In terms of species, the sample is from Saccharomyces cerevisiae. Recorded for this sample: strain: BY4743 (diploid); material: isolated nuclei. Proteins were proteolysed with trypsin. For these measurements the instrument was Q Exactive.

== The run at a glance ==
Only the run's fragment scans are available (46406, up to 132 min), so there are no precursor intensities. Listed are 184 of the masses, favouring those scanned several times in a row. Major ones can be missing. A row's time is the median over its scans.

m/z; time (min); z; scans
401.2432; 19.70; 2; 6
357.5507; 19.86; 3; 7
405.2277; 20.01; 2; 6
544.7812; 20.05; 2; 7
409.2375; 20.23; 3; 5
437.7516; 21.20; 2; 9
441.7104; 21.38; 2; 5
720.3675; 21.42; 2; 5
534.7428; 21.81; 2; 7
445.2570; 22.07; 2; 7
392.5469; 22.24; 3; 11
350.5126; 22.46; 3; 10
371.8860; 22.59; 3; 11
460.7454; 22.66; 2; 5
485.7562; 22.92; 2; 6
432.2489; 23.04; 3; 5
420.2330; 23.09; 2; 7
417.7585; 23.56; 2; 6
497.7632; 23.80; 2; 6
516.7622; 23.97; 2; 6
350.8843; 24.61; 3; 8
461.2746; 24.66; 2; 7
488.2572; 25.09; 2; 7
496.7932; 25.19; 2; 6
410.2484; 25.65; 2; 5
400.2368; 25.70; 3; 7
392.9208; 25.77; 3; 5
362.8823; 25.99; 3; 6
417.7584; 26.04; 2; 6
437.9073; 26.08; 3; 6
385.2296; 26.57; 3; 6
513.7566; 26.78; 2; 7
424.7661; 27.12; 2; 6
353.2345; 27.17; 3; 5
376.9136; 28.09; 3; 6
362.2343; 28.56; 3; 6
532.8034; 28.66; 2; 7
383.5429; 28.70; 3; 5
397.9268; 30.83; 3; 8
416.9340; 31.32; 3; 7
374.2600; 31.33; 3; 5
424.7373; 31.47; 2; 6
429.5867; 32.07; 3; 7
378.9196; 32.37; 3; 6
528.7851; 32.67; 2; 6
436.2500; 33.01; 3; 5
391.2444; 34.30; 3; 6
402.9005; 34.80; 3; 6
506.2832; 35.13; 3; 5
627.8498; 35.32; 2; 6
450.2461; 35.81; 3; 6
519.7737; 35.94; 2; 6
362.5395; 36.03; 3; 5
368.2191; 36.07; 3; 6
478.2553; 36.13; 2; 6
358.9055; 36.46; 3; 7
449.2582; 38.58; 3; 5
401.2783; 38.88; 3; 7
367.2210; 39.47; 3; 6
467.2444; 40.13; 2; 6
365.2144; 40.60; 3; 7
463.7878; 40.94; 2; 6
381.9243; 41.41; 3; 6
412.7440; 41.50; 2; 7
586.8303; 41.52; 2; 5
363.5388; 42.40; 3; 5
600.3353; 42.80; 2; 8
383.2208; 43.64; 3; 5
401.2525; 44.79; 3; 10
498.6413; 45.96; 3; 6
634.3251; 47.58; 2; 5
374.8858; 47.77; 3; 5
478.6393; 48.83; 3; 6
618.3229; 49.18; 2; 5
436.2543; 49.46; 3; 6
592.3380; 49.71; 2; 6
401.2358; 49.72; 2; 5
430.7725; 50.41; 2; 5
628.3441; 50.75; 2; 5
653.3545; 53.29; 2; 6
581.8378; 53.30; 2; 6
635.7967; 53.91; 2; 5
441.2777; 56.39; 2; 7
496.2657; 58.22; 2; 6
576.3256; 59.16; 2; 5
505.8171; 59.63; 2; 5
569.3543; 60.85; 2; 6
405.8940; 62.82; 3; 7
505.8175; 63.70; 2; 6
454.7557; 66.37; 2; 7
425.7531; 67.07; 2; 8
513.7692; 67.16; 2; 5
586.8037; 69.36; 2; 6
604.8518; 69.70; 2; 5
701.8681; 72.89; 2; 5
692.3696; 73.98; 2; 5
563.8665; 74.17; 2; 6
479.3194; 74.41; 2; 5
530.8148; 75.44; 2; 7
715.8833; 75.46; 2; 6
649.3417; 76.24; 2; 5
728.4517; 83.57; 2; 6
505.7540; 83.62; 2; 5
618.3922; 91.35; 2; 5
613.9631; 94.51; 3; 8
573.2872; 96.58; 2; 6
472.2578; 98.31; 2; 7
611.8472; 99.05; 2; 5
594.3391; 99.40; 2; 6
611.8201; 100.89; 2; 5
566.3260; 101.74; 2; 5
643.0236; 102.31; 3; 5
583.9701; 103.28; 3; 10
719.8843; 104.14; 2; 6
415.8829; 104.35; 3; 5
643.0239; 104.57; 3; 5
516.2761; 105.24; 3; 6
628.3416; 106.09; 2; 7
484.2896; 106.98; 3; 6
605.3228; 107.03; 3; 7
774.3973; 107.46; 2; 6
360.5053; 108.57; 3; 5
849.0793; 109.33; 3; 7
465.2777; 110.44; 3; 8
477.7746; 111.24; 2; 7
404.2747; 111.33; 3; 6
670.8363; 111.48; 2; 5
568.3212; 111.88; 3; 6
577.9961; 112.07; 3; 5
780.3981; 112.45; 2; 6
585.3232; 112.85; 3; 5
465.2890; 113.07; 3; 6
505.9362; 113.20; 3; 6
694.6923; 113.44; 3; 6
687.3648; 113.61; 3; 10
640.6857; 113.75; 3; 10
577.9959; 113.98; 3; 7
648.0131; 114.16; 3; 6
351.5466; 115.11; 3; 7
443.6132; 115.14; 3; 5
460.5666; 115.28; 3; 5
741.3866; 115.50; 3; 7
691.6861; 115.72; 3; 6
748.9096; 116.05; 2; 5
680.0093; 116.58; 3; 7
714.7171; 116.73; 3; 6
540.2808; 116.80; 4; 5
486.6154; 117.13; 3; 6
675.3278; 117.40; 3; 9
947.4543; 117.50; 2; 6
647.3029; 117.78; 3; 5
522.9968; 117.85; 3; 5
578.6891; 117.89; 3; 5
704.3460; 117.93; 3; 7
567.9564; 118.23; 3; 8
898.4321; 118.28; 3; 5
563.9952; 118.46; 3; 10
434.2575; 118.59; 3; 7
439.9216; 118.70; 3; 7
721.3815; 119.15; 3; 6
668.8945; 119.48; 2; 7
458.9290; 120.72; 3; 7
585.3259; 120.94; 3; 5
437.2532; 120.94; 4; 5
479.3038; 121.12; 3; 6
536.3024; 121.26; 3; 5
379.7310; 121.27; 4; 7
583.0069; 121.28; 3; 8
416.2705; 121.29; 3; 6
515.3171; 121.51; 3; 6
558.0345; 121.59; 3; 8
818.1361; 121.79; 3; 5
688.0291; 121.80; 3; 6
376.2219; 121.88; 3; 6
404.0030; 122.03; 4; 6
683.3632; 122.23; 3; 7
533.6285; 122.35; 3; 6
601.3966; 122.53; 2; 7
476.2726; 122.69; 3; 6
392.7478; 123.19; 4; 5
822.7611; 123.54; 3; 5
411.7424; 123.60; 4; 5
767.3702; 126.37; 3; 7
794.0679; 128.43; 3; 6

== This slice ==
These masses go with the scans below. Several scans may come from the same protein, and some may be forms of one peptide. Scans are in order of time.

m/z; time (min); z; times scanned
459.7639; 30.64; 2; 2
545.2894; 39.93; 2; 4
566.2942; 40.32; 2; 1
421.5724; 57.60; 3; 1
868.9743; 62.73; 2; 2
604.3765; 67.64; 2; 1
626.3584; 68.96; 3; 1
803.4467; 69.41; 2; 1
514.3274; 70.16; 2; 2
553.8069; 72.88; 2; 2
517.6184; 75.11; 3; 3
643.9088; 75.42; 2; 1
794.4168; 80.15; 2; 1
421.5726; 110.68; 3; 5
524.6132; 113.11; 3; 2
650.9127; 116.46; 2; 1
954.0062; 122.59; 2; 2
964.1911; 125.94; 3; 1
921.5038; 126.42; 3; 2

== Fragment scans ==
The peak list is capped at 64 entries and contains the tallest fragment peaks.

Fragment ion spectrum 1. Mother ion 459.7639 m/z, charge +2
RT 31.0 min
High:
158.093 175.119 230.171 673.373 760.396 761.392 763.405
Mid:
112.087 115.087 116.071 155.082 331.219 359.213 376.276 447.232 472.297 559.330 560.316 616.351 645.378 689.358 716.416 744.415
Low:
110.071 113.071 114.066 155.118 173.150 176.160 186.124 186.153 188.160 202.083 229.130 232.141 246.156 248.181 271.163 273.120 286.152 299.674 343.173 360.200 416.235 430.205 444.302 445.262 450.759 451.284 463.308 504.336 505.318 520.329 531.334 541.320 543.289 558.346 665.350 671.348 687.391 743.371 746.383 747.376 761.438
Best hit: (tmt)-ELSGGAR (99%)
Peaks accounted for: 175.119 y(1) +R | 246.156 y(2) +A | 360.200 y(4) +GG | 447.232 y(5) +S | 560.316 y(6) +L | 359.213 b(1) +(tmt)-E | 472.297 b(2) +L | 559.330 b(3) +S | 616.351 b(4) +G | 673.373 b(5) +G | 744.415 b(6) +A | 158.093 y(1)-NH3 | 229.130 y(2)-NH3 | 286.152 y(3)-NH3 | 343.173 y(4)-NH3 | 430.205 y(5)-NH3 | 543.289 y(6)-NH3 | 541.320 b(3)-H2O | 331.219 a(1) | 444.302 a(2) | 531.334 a(3) | 645.378 a(5) | 716.416 a(6) | 450.759 parent-H2O^2 | 202.083 int. SGG | 273.120 int. SGGA | 112.087 immonium R-NH3 | 230.171 tag ion

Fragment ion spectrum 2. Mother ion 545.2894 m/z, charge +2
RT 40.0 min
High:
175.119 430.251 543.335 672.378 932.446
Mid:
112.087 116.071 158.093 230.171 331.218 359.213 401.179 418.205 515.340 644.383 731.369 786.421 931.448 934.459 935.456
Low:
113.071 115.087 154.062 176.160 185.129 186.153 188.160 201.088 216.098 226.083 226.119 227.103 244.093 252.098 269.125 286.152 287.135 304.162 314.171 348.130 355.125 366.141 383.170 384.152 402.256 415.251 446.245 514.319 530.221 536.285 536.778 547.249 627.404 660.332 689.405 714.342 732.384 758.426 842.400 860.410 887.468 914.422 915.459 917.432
Best hit: (tmt)-EALENER (99%)
Peaks accounted for: 175.119 y(1) +R | 304.162 y(2) +E | 418.205 y(3) +N | 547.249 y(4) +E | 660.332 y(5) +L | 731.369 y(6) +A | 359.213 b(1) +(tmt)-E | 430.251 b(2) +A | 543.335 b(3) +L | 672.378 b(4) +E | 786.421 b(5) +N | 915.459 b(6) +E | 158.093 y(1)-NH3 | 286.152 y(2)-H2O | 287.135 y(2)-NH3 | 401.179 y(3)-NH3 | 530.221 y(4)-NH3 | 714.342 y(6)-NH3 | 331.218 a(1) | 402.256 a(2) | 515.340 a(3) | 644.383 a(4) | 758.426 a(5) | 887.468 a(6) | 536.285 parent-H2O^2 | 536.778 parent-NH3^2 | 185.129 int. AL | 216.098 int. EN-CO | 226.083 int. EN-H2O | 244.093 int. EN | 314.171 int. ALE | 112.087 immonium R-NH3 | 230.171 tag ion

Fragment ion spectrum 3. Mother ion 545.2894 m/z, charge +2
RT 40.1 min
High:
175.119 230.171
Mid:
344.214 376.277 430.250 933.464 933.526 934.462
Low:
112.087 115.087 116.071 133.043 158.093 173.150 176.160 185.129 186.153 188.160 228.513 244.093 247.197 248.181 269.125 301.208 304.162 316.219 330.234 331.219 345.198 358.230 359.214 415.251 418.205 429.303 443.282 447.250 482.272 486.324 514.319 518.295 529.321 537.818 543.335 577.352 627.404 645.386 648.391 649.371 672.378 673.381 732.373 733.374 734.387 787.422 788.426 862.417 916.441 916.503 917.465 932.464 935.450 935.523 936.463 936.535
Same precursor as scan 2 and at about the same time. Recurring here: that scan's b(1), b(2), b(3), b(4), y(1), y(2) and y(3).
Best hit: (tmt)-EALENER (98%)
Peaks accounted for: 175.119 y(1) +R | 304.162 y(2) +E | 418.205 y(3) +N | 359.214 b(1) +(tmt)-E | 430.250 b(2) +A | 543.335 b(3) +L | 672.378 b(4) +E | 158.093 y(1)-NH3 | 331.219 a(1) | 112.087 immonium R-NH3 | 230.171 tag ion

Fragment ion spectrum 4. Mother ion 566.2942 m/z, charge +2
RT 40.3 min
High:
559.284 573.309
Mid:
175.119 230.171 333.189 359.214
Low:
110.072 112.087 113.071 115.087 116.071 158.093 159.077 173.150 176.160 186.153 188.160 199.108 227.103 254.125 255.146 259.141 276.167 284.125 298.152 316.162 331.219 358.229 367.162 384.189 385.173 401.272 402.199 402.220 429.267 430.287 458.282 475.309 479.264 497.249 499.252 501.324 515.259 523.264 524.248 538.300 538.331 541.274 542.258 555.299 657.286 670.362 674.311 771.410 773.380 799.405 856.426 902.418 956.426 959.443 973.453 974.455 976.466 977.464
Best hit: (tmt)-EVDPEGTR (99%)
Peaks accounted for: 175.119 y(1) +R | 276.167 y(2) +T | 333.189 y(3) +G | 559.284 y(5) +PE | 674.311 y(6) +D | 773.380 y(7) +V | 359.214 b(1) +(tmt)-E | 458.282 b(2) +V | 573.309 b(3) +D | 670.362 b(4) +P | 799.405 b(5) +E | 856.426 b(6) +G | 158.093 y(1)-NH3 | 259.141 y(2)-NH3 | 316.162 y(3)-NH3 | 541.274 y(5)-H2O | 542.258 y(5)-NH3 | 657.286 y(6)-NH3 | 555.299 b(3)-H2O | 331.219 a(1) | 430.287 a(2) | 771.410 a(5) | 159.077 int. GT | 199.108 int. PE-CO | 227.103 int. PE | 284.125 int. PEG | 385.173 int. PEGT | 112.087 immonium R-NH3 | 230.171 tag ion

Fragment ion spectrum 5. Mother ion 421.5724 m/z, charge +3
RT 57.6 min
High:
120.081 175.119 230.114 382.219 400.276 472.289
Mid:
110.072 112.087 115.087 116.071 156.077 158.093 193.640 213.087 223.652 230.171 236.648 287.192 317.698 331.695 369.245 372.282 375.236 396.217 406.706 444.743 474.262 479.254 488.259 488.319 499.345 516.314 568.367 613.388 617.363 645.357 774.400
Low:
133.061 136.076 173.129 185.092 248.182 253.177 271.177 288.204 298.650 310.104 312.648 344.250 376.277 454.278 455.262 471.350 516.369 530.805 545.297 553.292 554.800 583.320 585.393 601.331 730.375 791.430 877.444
Best hit: (tmt)-RFEEPSLR (99%)
Peaks accounted for: 175.119 y(1) +R | 288.204 y(2) +L | 375.236 y(3) +S | 472.289 y(4) +P | 236.648 y(4)^2 | 601.331 y(5) +E | 730.375 y(6) +E | 877.444 y(7) +F | 193.640 b(1)^2 +(tmt)-R | 331.695 b(3)^2 +FE | 791.430 b(4) +E | 396.217 b(4)^2 | 444.743 b(5)^2 +P | 488.259 b(6)^2 +S | 158.093 y(1)-NH3 | 271.177 y(2)-NH3 | 454.278 y(4)-H2O | 455.262 y(4)-NH3 | 583.320 y(5)-H2O | 516.314 b(2)-NH3 | 645.357 b(3)-NH3 | 774.400 b(4)-NH3 | 479.254 b(6)-H2O^2 | 185.092 int. PS | 112.087 immonium R-NH3 | 120.081 immonium F | 230.171 tag ion

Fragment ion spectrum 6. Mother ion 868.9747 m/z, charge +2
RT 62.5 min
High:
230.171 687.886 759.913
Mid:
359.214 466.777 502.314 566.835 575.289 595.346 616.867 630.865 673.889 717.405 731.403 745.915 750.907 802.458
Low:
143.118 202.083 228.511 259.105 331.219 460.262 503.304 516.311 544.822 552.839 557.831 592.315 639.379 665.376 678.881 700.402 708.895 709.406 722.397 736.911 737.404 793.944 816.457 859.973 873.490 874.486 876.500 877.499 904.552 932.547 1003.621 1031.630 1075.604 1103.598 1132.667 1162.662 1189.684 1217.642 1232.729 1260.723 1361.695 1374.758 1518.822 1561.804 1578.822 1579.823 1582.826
Best hit: (tmt)-ETDK(tmt)VTGANSGIS (99%)
Peaks accounted for: 1162.662 y(10) | 359.214 b(1) +(tmt)-E | 460.262 b(2) +T | 575.289 b(3) +D | 932.547 b(4) +K(tmt) | 1132.667 b(6) +VT | 566.835 b(6)^2 | 1189.684 b(7) +G | 595.346 b(7)^2 | 1260.723 b(8) +A | 630.865 b(8)^2 | 1374.758 b(9) +N | 687.886 b(9)^2 | 731.403 b(10)^2 +S | 1518.822 b(11) +G | 759.913 b(11)^2 | 816.457 b(12)^2 +I | 557.831 b(6)-H2O^2 | 678.881 b(9)-H2O^2 | 722.397 b(10)-H2O^2 | 750.907 b(11)-H2O^2 | 331.219 a(1) | 904.552 a(4) | 1232.729 a(8) | 859.973 parent-H2O^2 | 202.083 int. NS | 259.105 int. NSG | 230.171 tag ion

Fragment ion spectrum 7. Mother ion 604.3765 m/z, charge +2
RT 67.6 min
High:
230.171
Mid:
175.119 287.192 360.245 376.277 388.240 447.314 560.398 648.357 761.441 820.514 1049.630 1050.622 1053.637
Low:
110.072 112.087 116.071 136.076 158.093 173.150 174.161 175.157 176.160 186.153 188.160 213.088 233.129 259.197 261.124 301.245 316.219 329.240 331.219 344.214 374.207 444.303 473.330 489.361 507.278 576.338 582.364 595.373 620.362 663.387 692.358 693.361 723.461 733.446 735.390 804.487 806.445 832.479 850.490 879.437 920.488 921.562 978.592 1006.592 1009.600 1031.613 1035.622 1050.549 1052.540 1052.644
Best hit: (tmt)-GTPYLAK(tmt) (99%)
Peaks accounted for: 376.277 y(1) +K(tmt) | 447.314 y(2) +A | 560.398 y(3) +L | 723.461 y(4) +Y | 820.514 y(5) +P | 921.562 y(6) +T | 287.192 b(1) +(tmt)-G | 388.240 b(2) +T | 648.357 b(4) +PY | 761.441 b(5) +L | 832.479 b(6) +A | 259.197 a(1) | 360.245 a(2) | 620.362 a(4) | 733.446 a(5) | 804.487 a(6) | 595.373 parent-H2O^2 | 233.129 int. PY-CO | 261.124 int. PY | 374.207 int. PYL | 136.076 immonium Y | 230.171 tag ion

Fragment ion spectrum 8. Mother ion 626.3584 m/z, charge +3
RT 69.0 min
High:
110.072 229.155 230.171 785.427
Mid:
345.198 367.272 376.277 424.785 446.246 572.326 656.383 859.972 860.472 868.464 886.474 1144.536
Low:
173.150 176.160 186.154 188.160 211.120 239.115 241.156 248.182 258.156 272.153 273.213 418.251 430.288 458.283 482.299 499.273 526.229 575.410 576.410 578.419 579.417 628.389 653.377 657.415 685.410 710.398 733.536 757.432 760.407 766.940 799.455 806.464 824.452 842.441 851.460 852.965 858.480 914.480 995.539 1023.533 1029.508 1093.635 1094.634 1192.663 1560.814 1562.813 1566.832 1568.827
Best hit: (tmt)-DLNINDDDK(tmt)K(tmt) (99%)
Peaks accounted for: 376.277 y(1) +K(tmt) | 733.536 y(2) +K(tmt) | 367.272 y(2)^2 | 424.785 y(3)^2 +D | 482.299 y(4)^2 +D | 1192.663 y(6) +ND | 653.377 y(7)^2 +I | 710.398 y(8)^2 +N | 766.940 y(9)^2 +L | 345.198 b(1) +(tmt)-D | 458.283 b(2) +L | 572.326 b(3) +N | 685.410 b(4) +I | 799.455 b(5) +N | 914.480 b(6) +D | 1029.508 b(7) +D | 1144.536 b(8) +D | 430.288 a(2) | 657.415 a(4) | 230.171 tag ion

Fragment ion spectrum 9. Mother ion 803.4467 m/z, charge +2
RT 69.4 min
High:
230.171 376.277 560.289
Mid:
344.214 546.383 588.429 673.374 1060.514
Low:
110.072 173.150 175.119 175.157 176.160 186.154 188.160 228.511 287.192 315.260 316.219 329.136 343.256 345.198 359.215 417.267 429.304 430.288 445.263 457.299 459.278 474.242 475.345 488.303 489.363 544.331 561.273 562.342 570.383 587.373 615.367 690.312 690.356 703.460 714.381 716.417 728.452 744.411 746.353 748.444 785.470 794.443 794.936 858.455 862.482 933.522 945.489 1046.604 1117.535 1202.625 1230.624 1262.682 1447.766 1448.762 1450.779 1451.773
Best hit: (tmt)-NTDLANSDGLK(tmt) (99%)
Peaks accounted for: 376.277 y(1) +K(tmt) | 489.363 y(2) +L | 546.383 y(3) +G | 748.444 y(5) +SD | 862.482 y(6) +N | 933.522 y(7) +A | 1046.604 y(8) +L | 1262.682 y(10) +TD | 344.214 b(1) +(tmt)-N | 445.263 b(2) +T | 560.289 b(3) +D | 673.374 b(4) +L | 744.411 b(5) +A | 858.455 b(6) +N | 945.489 b(7) +S | 1060.514 b(8) +D | 1117.535 b(9) +G | 1230.624 b(10) +L | 316.219 a(1) | 417.267 a(2) | 716.417 a(5) | 1202.625 a(10) | 794.443 parent-H2O^2 | 794.936 parent-NH3^2 | 230.171 tag ion

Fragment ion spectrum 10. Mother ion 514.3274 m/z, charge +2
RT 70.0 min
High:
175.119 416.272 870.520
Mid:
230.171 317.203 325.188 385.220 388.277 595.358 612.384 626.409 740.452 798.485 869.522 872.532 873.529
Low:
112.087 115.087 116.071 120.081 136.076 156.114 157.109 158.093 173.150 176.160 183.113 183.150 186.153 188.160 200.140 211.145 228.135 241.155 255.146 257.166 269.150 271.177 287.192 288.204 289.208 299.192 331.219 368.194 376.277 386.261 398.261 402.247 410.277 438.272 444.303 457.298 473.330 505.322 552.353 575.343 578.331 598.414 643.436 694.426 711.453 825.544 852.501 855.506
Best hit: (tmt)-SVPINLR (98%)
Peaks accounted for: 175.119 y(1) +R | 288.204 y(2) +L | 402.247 y(3) +N | 612.384 y(5) +PI | 711.453 y(6) +V | 317.203 b(1) +(tmt)-S | 416.272 b(2) +V | 626.409 b(4) +PI | 740.452 b(5) +N | 157.109 y(1)-H2O | 158.093 y(1)-NH3 | 271.177 y(2)-NH3 | 385.220 y(3)-NH3 | 595.358 y(5)-NH3 | 694.426 y(6)-NH3 | 398.261 b(2)-H2O | 289.208 a(1) | 388.277 a(2) | 598.414 a(4) | 505.322 parent-H2O^2 | 183.150 int. PI-CO | 200.140 int. IN-CO | 211.145 int. PI | 228.135 int. IN | 325.188 int. PIN | 438.272 int. PINL | 112.087 immonium R-NH3 | 230.171 tag ion

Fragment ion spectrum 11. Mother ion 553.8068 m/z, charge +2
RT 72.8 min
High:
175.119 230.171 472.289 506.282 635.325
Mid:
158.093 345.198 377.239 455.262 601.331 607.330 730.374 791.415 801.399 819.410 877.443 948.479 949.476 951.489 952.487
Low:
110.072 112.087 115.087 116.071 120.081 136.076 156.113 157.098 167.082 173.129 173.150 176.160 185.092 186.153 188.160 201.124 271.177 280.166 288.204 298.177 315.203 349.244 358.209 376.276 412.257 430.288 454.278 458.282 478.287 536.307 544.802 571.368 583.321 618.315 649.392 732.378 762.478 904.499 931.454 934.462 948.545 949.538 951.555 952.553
Against scan 5, the neutral mass is about 156.10 Da lighter. The peaks in common include scan 5's y(1), y(2), y(4), y(5) and y(6). Moved by the same mass: that scan's b(4) to 635.325 (b(3) here).
Best hit: (tmt)-FEEPSLR (99%)
Peaks accounted for: 175.119 y(1) +R | 288.204 y(2) +L | 472.289 y(4) +PS | 601.331 y(5) +E | 730.374 y(6) +E | 377.239 b(1) +(tmt)-F | 506.282 b(2) +E | 635.325 b(3) +E | 732.378 b(4) +P | 819.410 b(5) +S | 158.093 y(1)-NH3 | 271.177 y(2)-NH3 | 358.209 y(3)-NH3 | 454.278 y(4)-H2O | 455.262 y(4)-NH3 | 583.321 y(5)-H2O | 801.399 b(5)-H2O | 349.244 a(1) | 478.287 a(2) | 607.330 a(3) | 791.415 a(5) | 544.802 parent-H2O^2 | 157.098 int. PS-CO | 167.082 int. PS-H2O | 173.129 int. SL-CO | 185.092 int. PS | 201.124 int. SL | 280.166 int. PSL-H2O | 298.177 int. PSL | 112.087 immonium R-NH3 | 120.081 immonium F | 230.171 tag ion

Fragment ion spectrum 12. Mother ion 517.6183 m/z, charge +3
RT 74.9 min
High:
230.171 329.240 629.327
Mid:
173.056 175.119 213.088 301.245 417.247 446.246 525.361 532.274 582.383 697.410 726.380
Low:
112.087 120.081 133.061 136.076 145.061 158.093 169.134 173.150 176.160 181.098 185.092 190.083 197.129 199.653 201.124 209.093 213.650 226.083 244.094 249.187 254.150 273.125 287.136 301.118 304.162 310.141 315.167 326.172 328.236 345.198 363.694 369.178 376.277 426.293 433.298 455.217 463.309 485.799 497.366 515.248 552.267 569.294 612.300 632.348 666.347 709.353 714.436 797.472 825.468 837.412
Best hit: (tmt)-VPVGDQPPDIER (99%)
Peaks accounted for: 175.119 y(1) +R | 304.162 y(2) +E | 417.247 y(3) +I | 532.274 y(4) +D | 629.327 y(5) +P | 315.167 y(5)^2 | 726.380 y(6) +P | 363.694 y(6)^2 | 329.240 b(1) +(tmt)-V | 426.293 b(2) +P | 525.361 b(3) +V | 582.383 b(4) +G | 697.410 b(5) +D | 825.468 b(6) +Q | 158.093 y(1)-NH3 | 287.136 y(2)-NH3 | 515.248 y(4)-NH3 | 612.300 y(5)-NH3 | 709.353 y(6)-NH3 | 837.412 y(7)-NH3 | 301.245 a(1) | 497.366 a(3) | 797.472 a(6) | 145.061 int. GD-CO | 169.134 int. PV-CO | 173.056 int. GD | 185.092 int. PD-CO | 197.129 int. PV | 213.088 int. PD | 244.094 int. DQ | 254.150 int. PVG | 301.118 int. GDQ | 310.141 int. PPD | 326.172 int. PDI | 369.178 int. PVGD | 455.217 int. PDIE | 552.267 int. PPDIE | 112.087 immonium R-NH3 | 230.171 tag ion

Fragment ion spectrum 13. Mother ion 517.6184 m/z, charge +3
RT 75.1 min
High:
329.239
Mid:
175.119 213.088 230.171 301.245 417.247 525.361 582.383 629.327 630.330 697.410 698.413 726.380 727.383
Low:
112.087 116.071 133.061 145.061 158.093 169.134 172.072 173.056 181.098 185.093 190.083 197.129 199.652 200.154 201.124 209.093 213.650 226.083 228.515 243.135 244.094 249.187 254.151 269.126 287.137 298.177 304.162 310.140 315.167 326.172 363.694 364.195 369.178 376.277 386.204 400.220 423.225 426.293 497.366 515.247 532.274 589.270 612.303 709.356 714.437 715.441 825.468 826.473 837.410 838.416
The same precursor as scan 12 and at about the same time. The peaks in common include scan 12's y(1), y(2), y(3), y(4), y(5), y(5)^2, y(6) and y(6)^2.
Best hit: (tmt)-VPVGDQPPDIER (99%)
Peaks accounted for: 175.119 y(1) +R | 304.162 y(2) +E | 417.247 y(3) +I | 532.274 y(4) +D | 629.327 y(5) +P | 315.167 y(5)^2 | 726.380 y(6) +P | 363.694 y(6)^2 | 329.239 b(1) +(tmt)-V | 426.293 b(2) +P | 525.361 b(3) +V | 582.383 b(4) +G | 697.410 b(5) +D | 825.468 b(6) +Q | 158.093 y(1)-NH3 | 287.137 y(2)-NH3 | 400.220 y(3)-NH3 | 515.247 y(4)-NH3 | 612.303 y(5)-NH3 | 709.356 y(6)-NH3 | 837.410 y(7)-NH3 | 301.245 a(1) | 497.366 a(3) | 145.061 int. GD-CO | 169.134 int. PV-CO | 173.056 int. GD | 185.093 int. PD-CO | 197.129 int. PV | 213.088 int. PD | 243.135 int. IE | 244.094 int. DQ | 254.151 int. PVG | 310.140 int. PPD | 326.172 int. PDI | 369.178 int. PVGD | 423.225 int. PPDI | 112.087 immonium R-NH3 | 230.171 tag ion | 826.473 b(6) M+1

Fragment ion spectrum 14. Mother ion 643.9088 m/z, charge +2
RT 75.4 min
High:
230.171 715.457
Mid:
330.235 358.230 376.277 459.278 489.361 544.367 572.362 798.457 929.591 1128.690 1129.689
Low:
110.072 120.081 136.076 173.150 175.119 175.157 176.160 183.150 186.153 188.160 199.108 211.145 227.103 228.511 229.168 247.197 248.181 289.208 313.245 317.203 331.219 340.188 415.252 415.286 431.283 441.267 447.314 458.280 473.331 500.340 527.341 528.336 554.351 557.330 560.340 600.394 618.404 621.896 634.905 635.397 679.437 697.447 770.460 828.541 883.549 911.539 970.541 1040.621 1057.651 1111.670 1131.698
Best hit: (tmt)-QTLPEIK(tmt) (99%)
Peaks accounted for: 376.277 y(1) +K(tmt) | 489.361 y(2) +I | 618.404 y(3) +E | 715.457 y(4) +P | 828.541 y(5) +L | 929.591 y(6) +T | 358.230 b(1) +(tmt)-Q | 459.278 b(2) +T | 572.362 b(3) +L | 798.457 b(5) +PE | 911.539 b(6) +I | 600.394 y(3)-H2O | 697.447 y(4)-H2O | 441.267 b(2)-H2O | 554.351 b(3)-H2O | 330.235 a(1) | 431.283 a(2) | 544.367 a(3) | 770.460 a(5) | 883.549 a(6) | 634.905 parent-H2O^2 | 635.397 parent-NH3^2 | 183.150 int. LP-CO | 199.108 int. PE-CO | 211.145 int. LP | 227.103 int. PE | 340.188 int. LPE | 230.171 tag ion

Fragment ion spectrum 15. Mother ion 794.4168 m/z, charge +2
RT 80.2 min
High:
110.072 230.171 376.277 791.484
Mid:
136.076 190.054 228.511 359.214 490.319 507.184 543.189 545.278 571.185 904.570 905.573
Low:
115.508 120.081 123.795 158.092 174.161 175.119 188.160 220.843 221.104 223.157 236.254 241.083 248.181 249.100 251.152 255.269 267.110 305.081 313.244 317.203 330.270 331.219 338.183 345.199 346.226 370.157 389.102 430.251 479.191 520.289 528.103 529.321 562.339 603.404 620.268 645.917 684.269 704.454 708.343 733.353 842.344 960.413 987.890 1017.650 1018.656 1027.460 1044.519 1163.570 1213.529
Best hit: (ac)-M(ox)DEHLISTINK(tmt) (99%)
Peaks accounted for: 376.277 y(1) +K(tmt) | 490.319 y(2) +N | 603.404 y(3) +I | 704.454 y(4) +T | 791.484 y(5) +S | 904.570 y(6) +I | 1017.650 y(7) +L | 190.054 b(1) +(ac)-M(ox) | 305.081 b(2) +D | 571.185 b(4) +EH | 684.269 b(5) +L | 241.083 b(2)-CH4SO | 507.184 b(4)-CH4SO | 620.268 b(5)-CH4SO | 733.353 b(6)-CH4SO | 543.189 a(4) | 110.072 immonium H | 230.171 tag ion | 905.573 y(6) M+1

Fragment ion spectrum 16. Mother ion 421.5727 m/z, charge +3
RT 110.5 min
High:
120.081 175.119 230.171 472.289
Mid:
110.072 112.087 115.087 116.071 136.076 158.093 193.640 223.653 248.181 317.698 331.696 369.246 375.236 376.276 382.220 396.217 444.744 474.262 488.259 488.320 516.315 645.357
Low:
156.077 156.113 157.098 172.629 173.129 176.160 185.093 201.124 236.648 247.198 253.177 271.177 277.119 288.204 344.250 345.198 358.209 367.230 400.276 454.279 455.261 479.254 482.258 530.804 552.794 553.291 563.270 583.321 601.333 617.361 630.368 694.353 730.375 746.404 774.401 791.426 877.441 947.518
Same precursor as scan 5, but 53 min later. Shared peaks include that scan's y(1), y(2), y(3), y(4), y(4)^2, y(5), y(6) and y(7).
Best hit: (tmt)-RFEEPSLR (99%)
Peaks accounted for: 175.119 y(1) +R | 288.204 y(2) +L | 375.236 y(3) +S | 472.289 y(4) +P | 236.648 y(4)^2 | 601.333 y(5) +E | 730.375 y(6) +E | 877.441 y(7) +F | 193.640 b(1)^2 +(tmt)-R | 331.696 b(3)^2 +FE | 791.426 b(4) +E | 396.217 b(4)^2 | 444.744 b(5)^2 +P | 488.259 b(6)^2 +S | 158.093 y(1)-NH3 | 271.177 y(2)-NH3 | 358.209 y(3)-NH3 | 454.279 y(4)-H2O | 455.261 y(4)-NH3 | 583.321 y(5)-H2O | 516.315 b(2)-NH3 | 645.357 b(3)-NH3 | 774.401 b(4)-NH3 | 479.254 b(6)-H2O^2 | 157.098 int. PS-CO | 173.129 int. SL-CO | 185.093 int. PS | 201.124 int. SL | 277.119 int. FE | 112.087 immonium R-NH3 | 120.081 immonium F | 230.171 tag ion

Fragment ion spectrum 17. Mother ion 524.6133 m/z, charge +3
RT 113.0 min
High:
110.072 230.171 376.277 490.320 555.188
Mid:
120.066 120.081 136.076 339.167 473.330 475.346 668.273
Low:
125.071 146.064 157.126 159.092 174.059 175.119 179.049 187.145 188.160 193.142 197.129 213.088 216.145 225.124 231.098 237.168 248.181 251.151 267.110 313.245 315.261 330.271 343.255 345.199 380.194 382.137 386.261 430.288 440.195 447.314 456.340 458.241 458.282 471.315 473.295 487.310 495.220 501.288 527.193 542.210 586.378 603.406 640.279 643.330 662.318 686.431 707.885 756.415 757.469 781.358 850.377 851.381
Relative to scan 15, the neutral mass is about 16.00 Da lighter. Shared peaks include that scan's y(1), y(2) and y(3). Shifted by that mass: that scan's b(1) to 174.059, b(4) to 555.188, b(5) to 668.273.
Best hit: (ac)-MDEHLISTINK(tmt) (99%)
Peaks accounted for: 376.277 y(1) +K(tmt) | 490.320 y(2) +N | 603.406 y(3) +I | 174.059 b(1) +(ac)-M | 555.188 b(4) +DEH | 668.273 b(5) +L | 781.358 b(6) +I | 473.295 y(2)-NH3 | 586.378 y(3)-NH3 | 850.377 b(7)-H2O | 146.064 a(1) | 527.193 a(4) | 640.279 a(5) | 251.151 int. HL | 267.110 int. EH | 380.194 int. EHL | 382.137 int. DEH | 495.220 int. DEHL | 110.072 immonium H | 230.171 tag ion

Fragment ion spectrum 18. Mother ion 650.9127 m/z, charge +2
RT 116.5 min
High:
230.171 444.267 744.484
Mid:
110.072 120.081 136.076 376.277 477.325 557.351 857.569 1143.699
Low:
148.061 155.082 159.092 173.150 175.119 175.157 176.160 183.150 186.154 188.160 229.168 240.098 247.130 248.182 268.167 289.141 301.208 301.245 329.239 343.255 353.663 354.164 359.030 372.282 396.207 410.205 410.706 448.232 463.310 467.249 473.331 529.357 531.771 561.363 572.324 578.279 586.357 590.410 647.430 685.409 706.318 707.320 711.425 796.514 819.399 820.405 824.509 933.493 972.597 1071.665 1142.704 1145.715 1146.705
Best hit: (tmt)-VDLPGLTK(tmt) (80%); or (tmt)-VDLPGITK(tmt) (15%)
These differ only by I and L, which have the same mass.
Peaks accounted for under the best match: 376.277 y(1) +K(tmt) | 477.325 y(2) +T | 590.410 y(3) +L | 647.430 y(4) +G | 744.484 y(5) +P | 857.569 y(6) +L | 972.597 y(7) +D | 329.239 b(1) +(tmt)-V | 444.267 b(2) +D | 557.351 b(3) +L | 711.425 b(5) +PG | 824.509 b(6) +L | 301.245 a(1) | 529.357 a(3) | 796.514 a(6) | 155.082 int. PG | 268.167 int. LPG | 230.171 tag ion

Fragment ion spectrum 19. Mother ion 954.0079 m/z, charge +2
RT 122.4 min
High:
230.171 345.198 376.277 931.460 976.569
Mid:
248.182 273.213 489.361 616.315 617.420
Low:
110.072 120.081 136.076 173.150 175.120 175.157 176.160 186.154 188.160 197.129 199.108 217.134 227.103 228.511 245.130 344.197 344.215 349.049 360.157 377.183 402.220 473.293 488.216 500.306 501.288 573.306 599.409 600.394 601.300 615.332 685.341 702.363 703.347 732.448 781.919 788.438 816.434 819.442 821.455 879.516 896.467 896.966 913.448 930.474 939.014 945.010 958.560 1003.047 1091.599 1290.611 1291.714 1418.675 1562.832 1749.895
Best hit: (tmt)-N(deam)GVDSLDPFDQIK(tmt) (99%)
Peaks accounted for: 376.277 y(1) +K(tmt) | 489.361 y(2) +I | 617.420 y(3) +Q | 732.448 y(4) +D | 879.516 y(5) +F | 976.569 y(6) +P | 1091.599 y(7) +D | 1291.714 y(9) +SL | 1562.832 y(12) +GVD | 781.919 y(12)^2 | 345.198 b(1) +(tmt)-N(deam) | 402.220 b(2) +G | 501.288 b(3) +V | 616.315 b(4) +D | 703.347 b(5) +S | 816.434 b(6) +L | 931.460 b(7) +D | 1290.611 b(10) +PFD | 1418.675 b(11) +Q | 599.409 y(3)-H2O | 600.394 y(3)-NH3 | 958.560 y(6)-H2O | 685.341 b(5)-H2O | 913.448 b(7)-H2O | 473.293 a(3) | 788.438 a(6) | 945.010 parent-H2O^2 | 217.134 int. PF-CO | 245.130 int. PF | 360.157 int. DPF | 488.216 int. PFDQ | 601.300 int. PFDQI | 120.081 immonium F | 230.171 tag ion

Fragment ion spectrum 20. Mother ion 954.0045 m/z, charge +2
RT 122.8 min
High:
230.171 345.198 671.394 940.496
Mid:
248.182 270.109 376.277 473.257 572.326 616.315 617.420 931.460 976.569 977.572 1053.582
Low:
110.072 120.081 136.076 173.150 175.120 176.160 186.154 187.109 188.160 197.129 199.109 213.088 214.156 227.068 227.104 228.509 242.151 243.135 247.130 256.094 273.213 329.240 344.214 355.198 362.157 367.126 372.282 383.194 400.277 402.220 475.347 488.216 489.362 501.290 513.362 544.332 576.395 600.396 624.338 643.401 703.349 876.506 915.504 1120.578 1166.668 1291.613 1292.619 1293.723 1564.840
Same precursor as scan 19 and at about the same time. The peaks in common include scan 19's b(3), b(4), b(5), b(7), y(1), y(2), y(3) and y(6).
Best hit: (tmt)-N(deam)GVDSLDPFDQIK(tmt) (98%)
Peaks accounted for: 376.277 y(1) +K(tmt) | 489.362 y(2) +I | 617.420 y(3) +Q | 976.569 y(6) +PFD | 345.198 b(1) +(tmt)-N(deam) | 402.220 b(2) +G | 501.290 b(3) +V | 616.315 b(4) +D | 703.349 b(5) +S | 931.460 b(7) +LD | 600.396 y(3)-NH3 | 488.216 int. PFDQ | 120.081 immonium F | 230.171 tag ion

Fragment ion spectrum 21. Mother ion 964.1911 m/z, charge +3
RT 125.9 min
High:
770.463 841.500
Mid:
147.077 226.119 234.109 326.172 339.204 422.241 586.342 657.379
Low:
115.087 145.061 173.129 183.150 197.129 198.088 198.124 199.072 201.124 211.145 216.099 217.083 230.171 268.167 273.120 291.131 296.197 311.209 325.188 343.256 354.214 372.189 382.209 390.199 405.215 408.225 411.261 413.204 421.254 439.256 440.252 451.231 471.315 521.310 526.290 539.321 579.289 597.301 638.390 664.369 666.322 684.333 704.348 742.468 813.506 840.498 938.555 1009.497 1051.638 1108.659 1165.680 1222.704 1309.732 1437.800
Best hit: (tmt)-LQDALAPLGGGSQSPIDLPQITVVGSQ (99%)
Peaks accounted for: 147.077 y(1) +Q | 234.109 y(2) +S | 291.131 y(3) +G | 390.199 y(4) +V | 343.256 b(1) +(tmt)-L | 471.315 b(2) +Q | 586.342 b(3) +D | 657.379 b(4) +A | 770.463 b(5) +L | 841.500 b(6) +A | 938.555 b(7) +P | 1051.638 b(8) +L | 1108.659 b(9) +G | 1165.680 b(10) +G | 1222.704 b(11) +G | 1309.732 b(12) +S | 1437.800 b(13) +Q | 216.099 y(2)-H2O | 217.083 y(2)-NH3 | 273.120 y(3)-H2O | 372.189 y(4)-H2O | 742.468 a(5) | 813.506 a(6) | 145.061 int. GS | 173.129 int. TV-CO | 183.150 int. PL-CO | 198.124 int. PQ-CO | 201.124 int. TV | 211.145 int. PL | 226.119 int. PQ | 268.167 int. PLG | 325.188 int. PLGG | 326.172 int. PID | 339.204 int. LPQ | 382.209 int. PLGGG | 413.204 int. SPID | 439.256 int. PIDL | 440.252 int. PQIT | 539.321 int. PQITV | 638.390 int. PQITVV | 664.369 int. PIDLPQ | 230.171 tag ion

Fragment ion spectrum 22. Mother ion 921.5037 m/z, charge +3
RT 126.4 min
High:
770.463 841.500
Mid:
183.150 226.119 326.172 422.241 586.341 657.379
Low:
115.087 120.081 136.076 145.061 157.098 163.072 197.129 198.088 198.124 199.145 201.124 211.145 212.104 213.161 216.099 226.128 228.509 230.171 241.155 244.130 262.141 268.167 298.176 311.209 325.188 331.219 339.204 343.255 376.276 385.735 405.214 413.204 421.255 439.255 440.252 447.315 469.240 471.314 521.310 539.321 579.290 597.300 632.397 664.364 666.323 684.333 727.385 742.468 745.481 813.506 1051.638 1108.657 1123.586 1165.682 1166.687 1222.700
Relative to scan 21, the neutral mass is about 128.06 Da lighter. Shared peaks include that scan's b(3), b(4), b(5), b(6), b(8), b(9), b(10) and b(11). Moved by the same mass: scan 21's y(3) to 163.072 (y(2) here), y(4) to 262.141 (y(3) here).
Best hit: (tmt)-LQDALAPLGGGSQSPIDLPQITVVGS (90%)
Peaks accounted for: 163.072 y(2) +GS | 262.141 y(3) +V | 343.255 b(1) +(tmt)-L | 471.314 b(2) +Q | 586.341 b(3) +D | 657.379 b(4) +A | 770.463 b(5) +L | 841.500 b(6) +A | 1051.638 b(8) +PL | 1108.657 b(9) +G | 1165.682 b(10) +G | 1222.700 b(11) +G | 145.061 y(2)-H2O | 244.130 y(3)-H2O | 742.468 a(5) | 813.506 a(6) | 157.098 int. VG | 183.150 int. PL-CO | 198.088 int. SQ-H2O | 198.124 int. PQ-CO | 199.145 int. VV | 201.124 int. TV | 211.145 int. PL | 216.099 int. SQ | 226.119 int. PQ | 268.167 int. PLG | 298.176 int. SPI | 325.188 int. PLGG | 326.172 int. PID | 339.204 int. LPQ | 413.204 int. SPID | 439.255 int. PIDL | 440.252 int. PQIT | 469.240 int. PLGGGS | 539.321 int. PQITV | 664.364 int. PIDLPQ | 230.171 tag ion | 1166.687 b(10) M+1

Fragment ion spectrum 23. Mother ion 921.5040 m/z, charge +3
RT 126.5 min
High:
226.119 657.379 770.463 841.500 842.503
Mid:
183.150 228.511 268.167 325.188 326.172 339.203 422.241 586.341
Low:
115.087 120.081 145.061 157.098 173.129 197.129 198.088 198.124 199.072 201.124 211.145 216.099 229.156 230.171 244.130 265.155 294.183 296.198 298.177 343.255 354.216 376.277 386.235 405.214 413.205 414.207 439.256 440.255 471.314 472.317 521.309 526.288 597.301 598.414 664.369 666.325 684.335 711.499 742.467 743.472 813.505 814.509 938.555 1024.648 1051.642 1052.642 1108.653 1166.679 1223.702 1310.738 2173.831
Same precursor as scan 22 and at about the same time. Recurring here: that scan's b(1), b(2), b(3), b(4), b(5), b(6), b(8) and b(9).
Best hit: (tmt)-LQDALAPLGGGSQSPIDLPQITVVGS (90%)
Peaks accounted for: 343.255 b(1) +(tmt)-L | 471.314 b(2) +Q | 586.341 b(3) +D | 657.379 b(4) +A | 770.463 b(5) +L | 841.500 b(6) +A | 938.555 b(7) +P | 1051.642 b(8) +L | 1108.653 b(9) +G | 145.061 y(2)-H2O | 244.130 y(3)-H2O | 742.467 a(5) | 813.505 a(6) | 268.167 int. PLG | 298.177 int. SPI | 325.188 int. PLGG | 326.172 int. PID | 339.203 int. LPQ | 413.205 int. SPID | 439.256 int. PIDL | 664.369 int. PIDLPQ | 230.171 tag ion | 814.509 a(6) M+1 | 842.503 b(6) M+1 | 1052.642 b(8) M+1

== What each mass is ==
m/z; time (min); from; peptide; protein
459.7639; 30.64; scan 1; (tmt)-ELSGGAR; VPS1
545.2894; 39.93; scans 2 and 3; (tmt)-EALENER; VPS1 (or a close relative)
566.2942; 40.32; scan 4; (tmt)-EVDPEGTR; VPS1
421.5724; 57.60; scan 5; (tmt)-RFEEPSLR; VPS1
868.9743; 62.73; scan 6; (tmt)-ETDK(tmt)VTGANSGIS; VPS1
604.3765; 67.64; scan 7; (tmt)-GTPYLAK(tmt); VPS1
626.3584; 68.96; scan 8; (tmt)-DLNINDDDK(tmt)K(tmt); VPS1
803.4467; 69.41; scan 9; (tmt)-NTDLANSDGLK(tmt); VPS1
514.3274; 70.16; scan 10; (tmt)-SVPINLR; VPS1
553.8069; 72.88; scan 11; (tmt)-FEEPSLR; VPS1
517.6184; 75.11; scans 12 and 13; (tmt)-VPVGDQPPDIER; VPS1
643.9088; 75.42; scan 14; (tmt)-QTLPEIK(tmt); VPS1
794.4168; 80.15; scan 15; (ac)-M(ox)DEHLISTINK(tmt); VPS1
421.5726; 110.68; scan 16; (tmt)-RFEEPSLR; VPS1
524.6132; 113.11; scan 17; (ac)-MDEHLISTINK(tmt); VPS1
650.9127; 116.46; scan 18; (tmt)-VDLPGLTK(tmt) (I or L uncertain); VPS1 (or a close relative)
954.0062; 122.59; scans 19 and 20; (tmt)-N(deam)GVDSLDPFDQIK(tmt); VPS1
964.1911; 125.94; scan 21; (tmt)-LQDALAPLGGGSQSPIDLPQITVVGSQ; VPS1
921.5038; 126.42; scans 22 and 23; (tmt)-LQDALAPLGGGSQSPIDLPQITVVGS; VPS1

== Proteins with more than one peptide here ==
- Scans 1, 2, 3, 4, 5, 6, 7, 8, 9, 10, 11, 12, 13, 14, 15, 16, 17, 18, 19, 20, 21, 22 and 23: 17 peptides of Vacuolar protein sorting-associated protein 1 (VPS1, P21576). These scans cover residues 1-38, 93-102, 146-165, 177-196, 220-230, 234-241, 292-298, 315-321, 333-339, 394-400, 411-423 and 458-465 of its 704 residues. 2 of the peptides could also come from a close relative.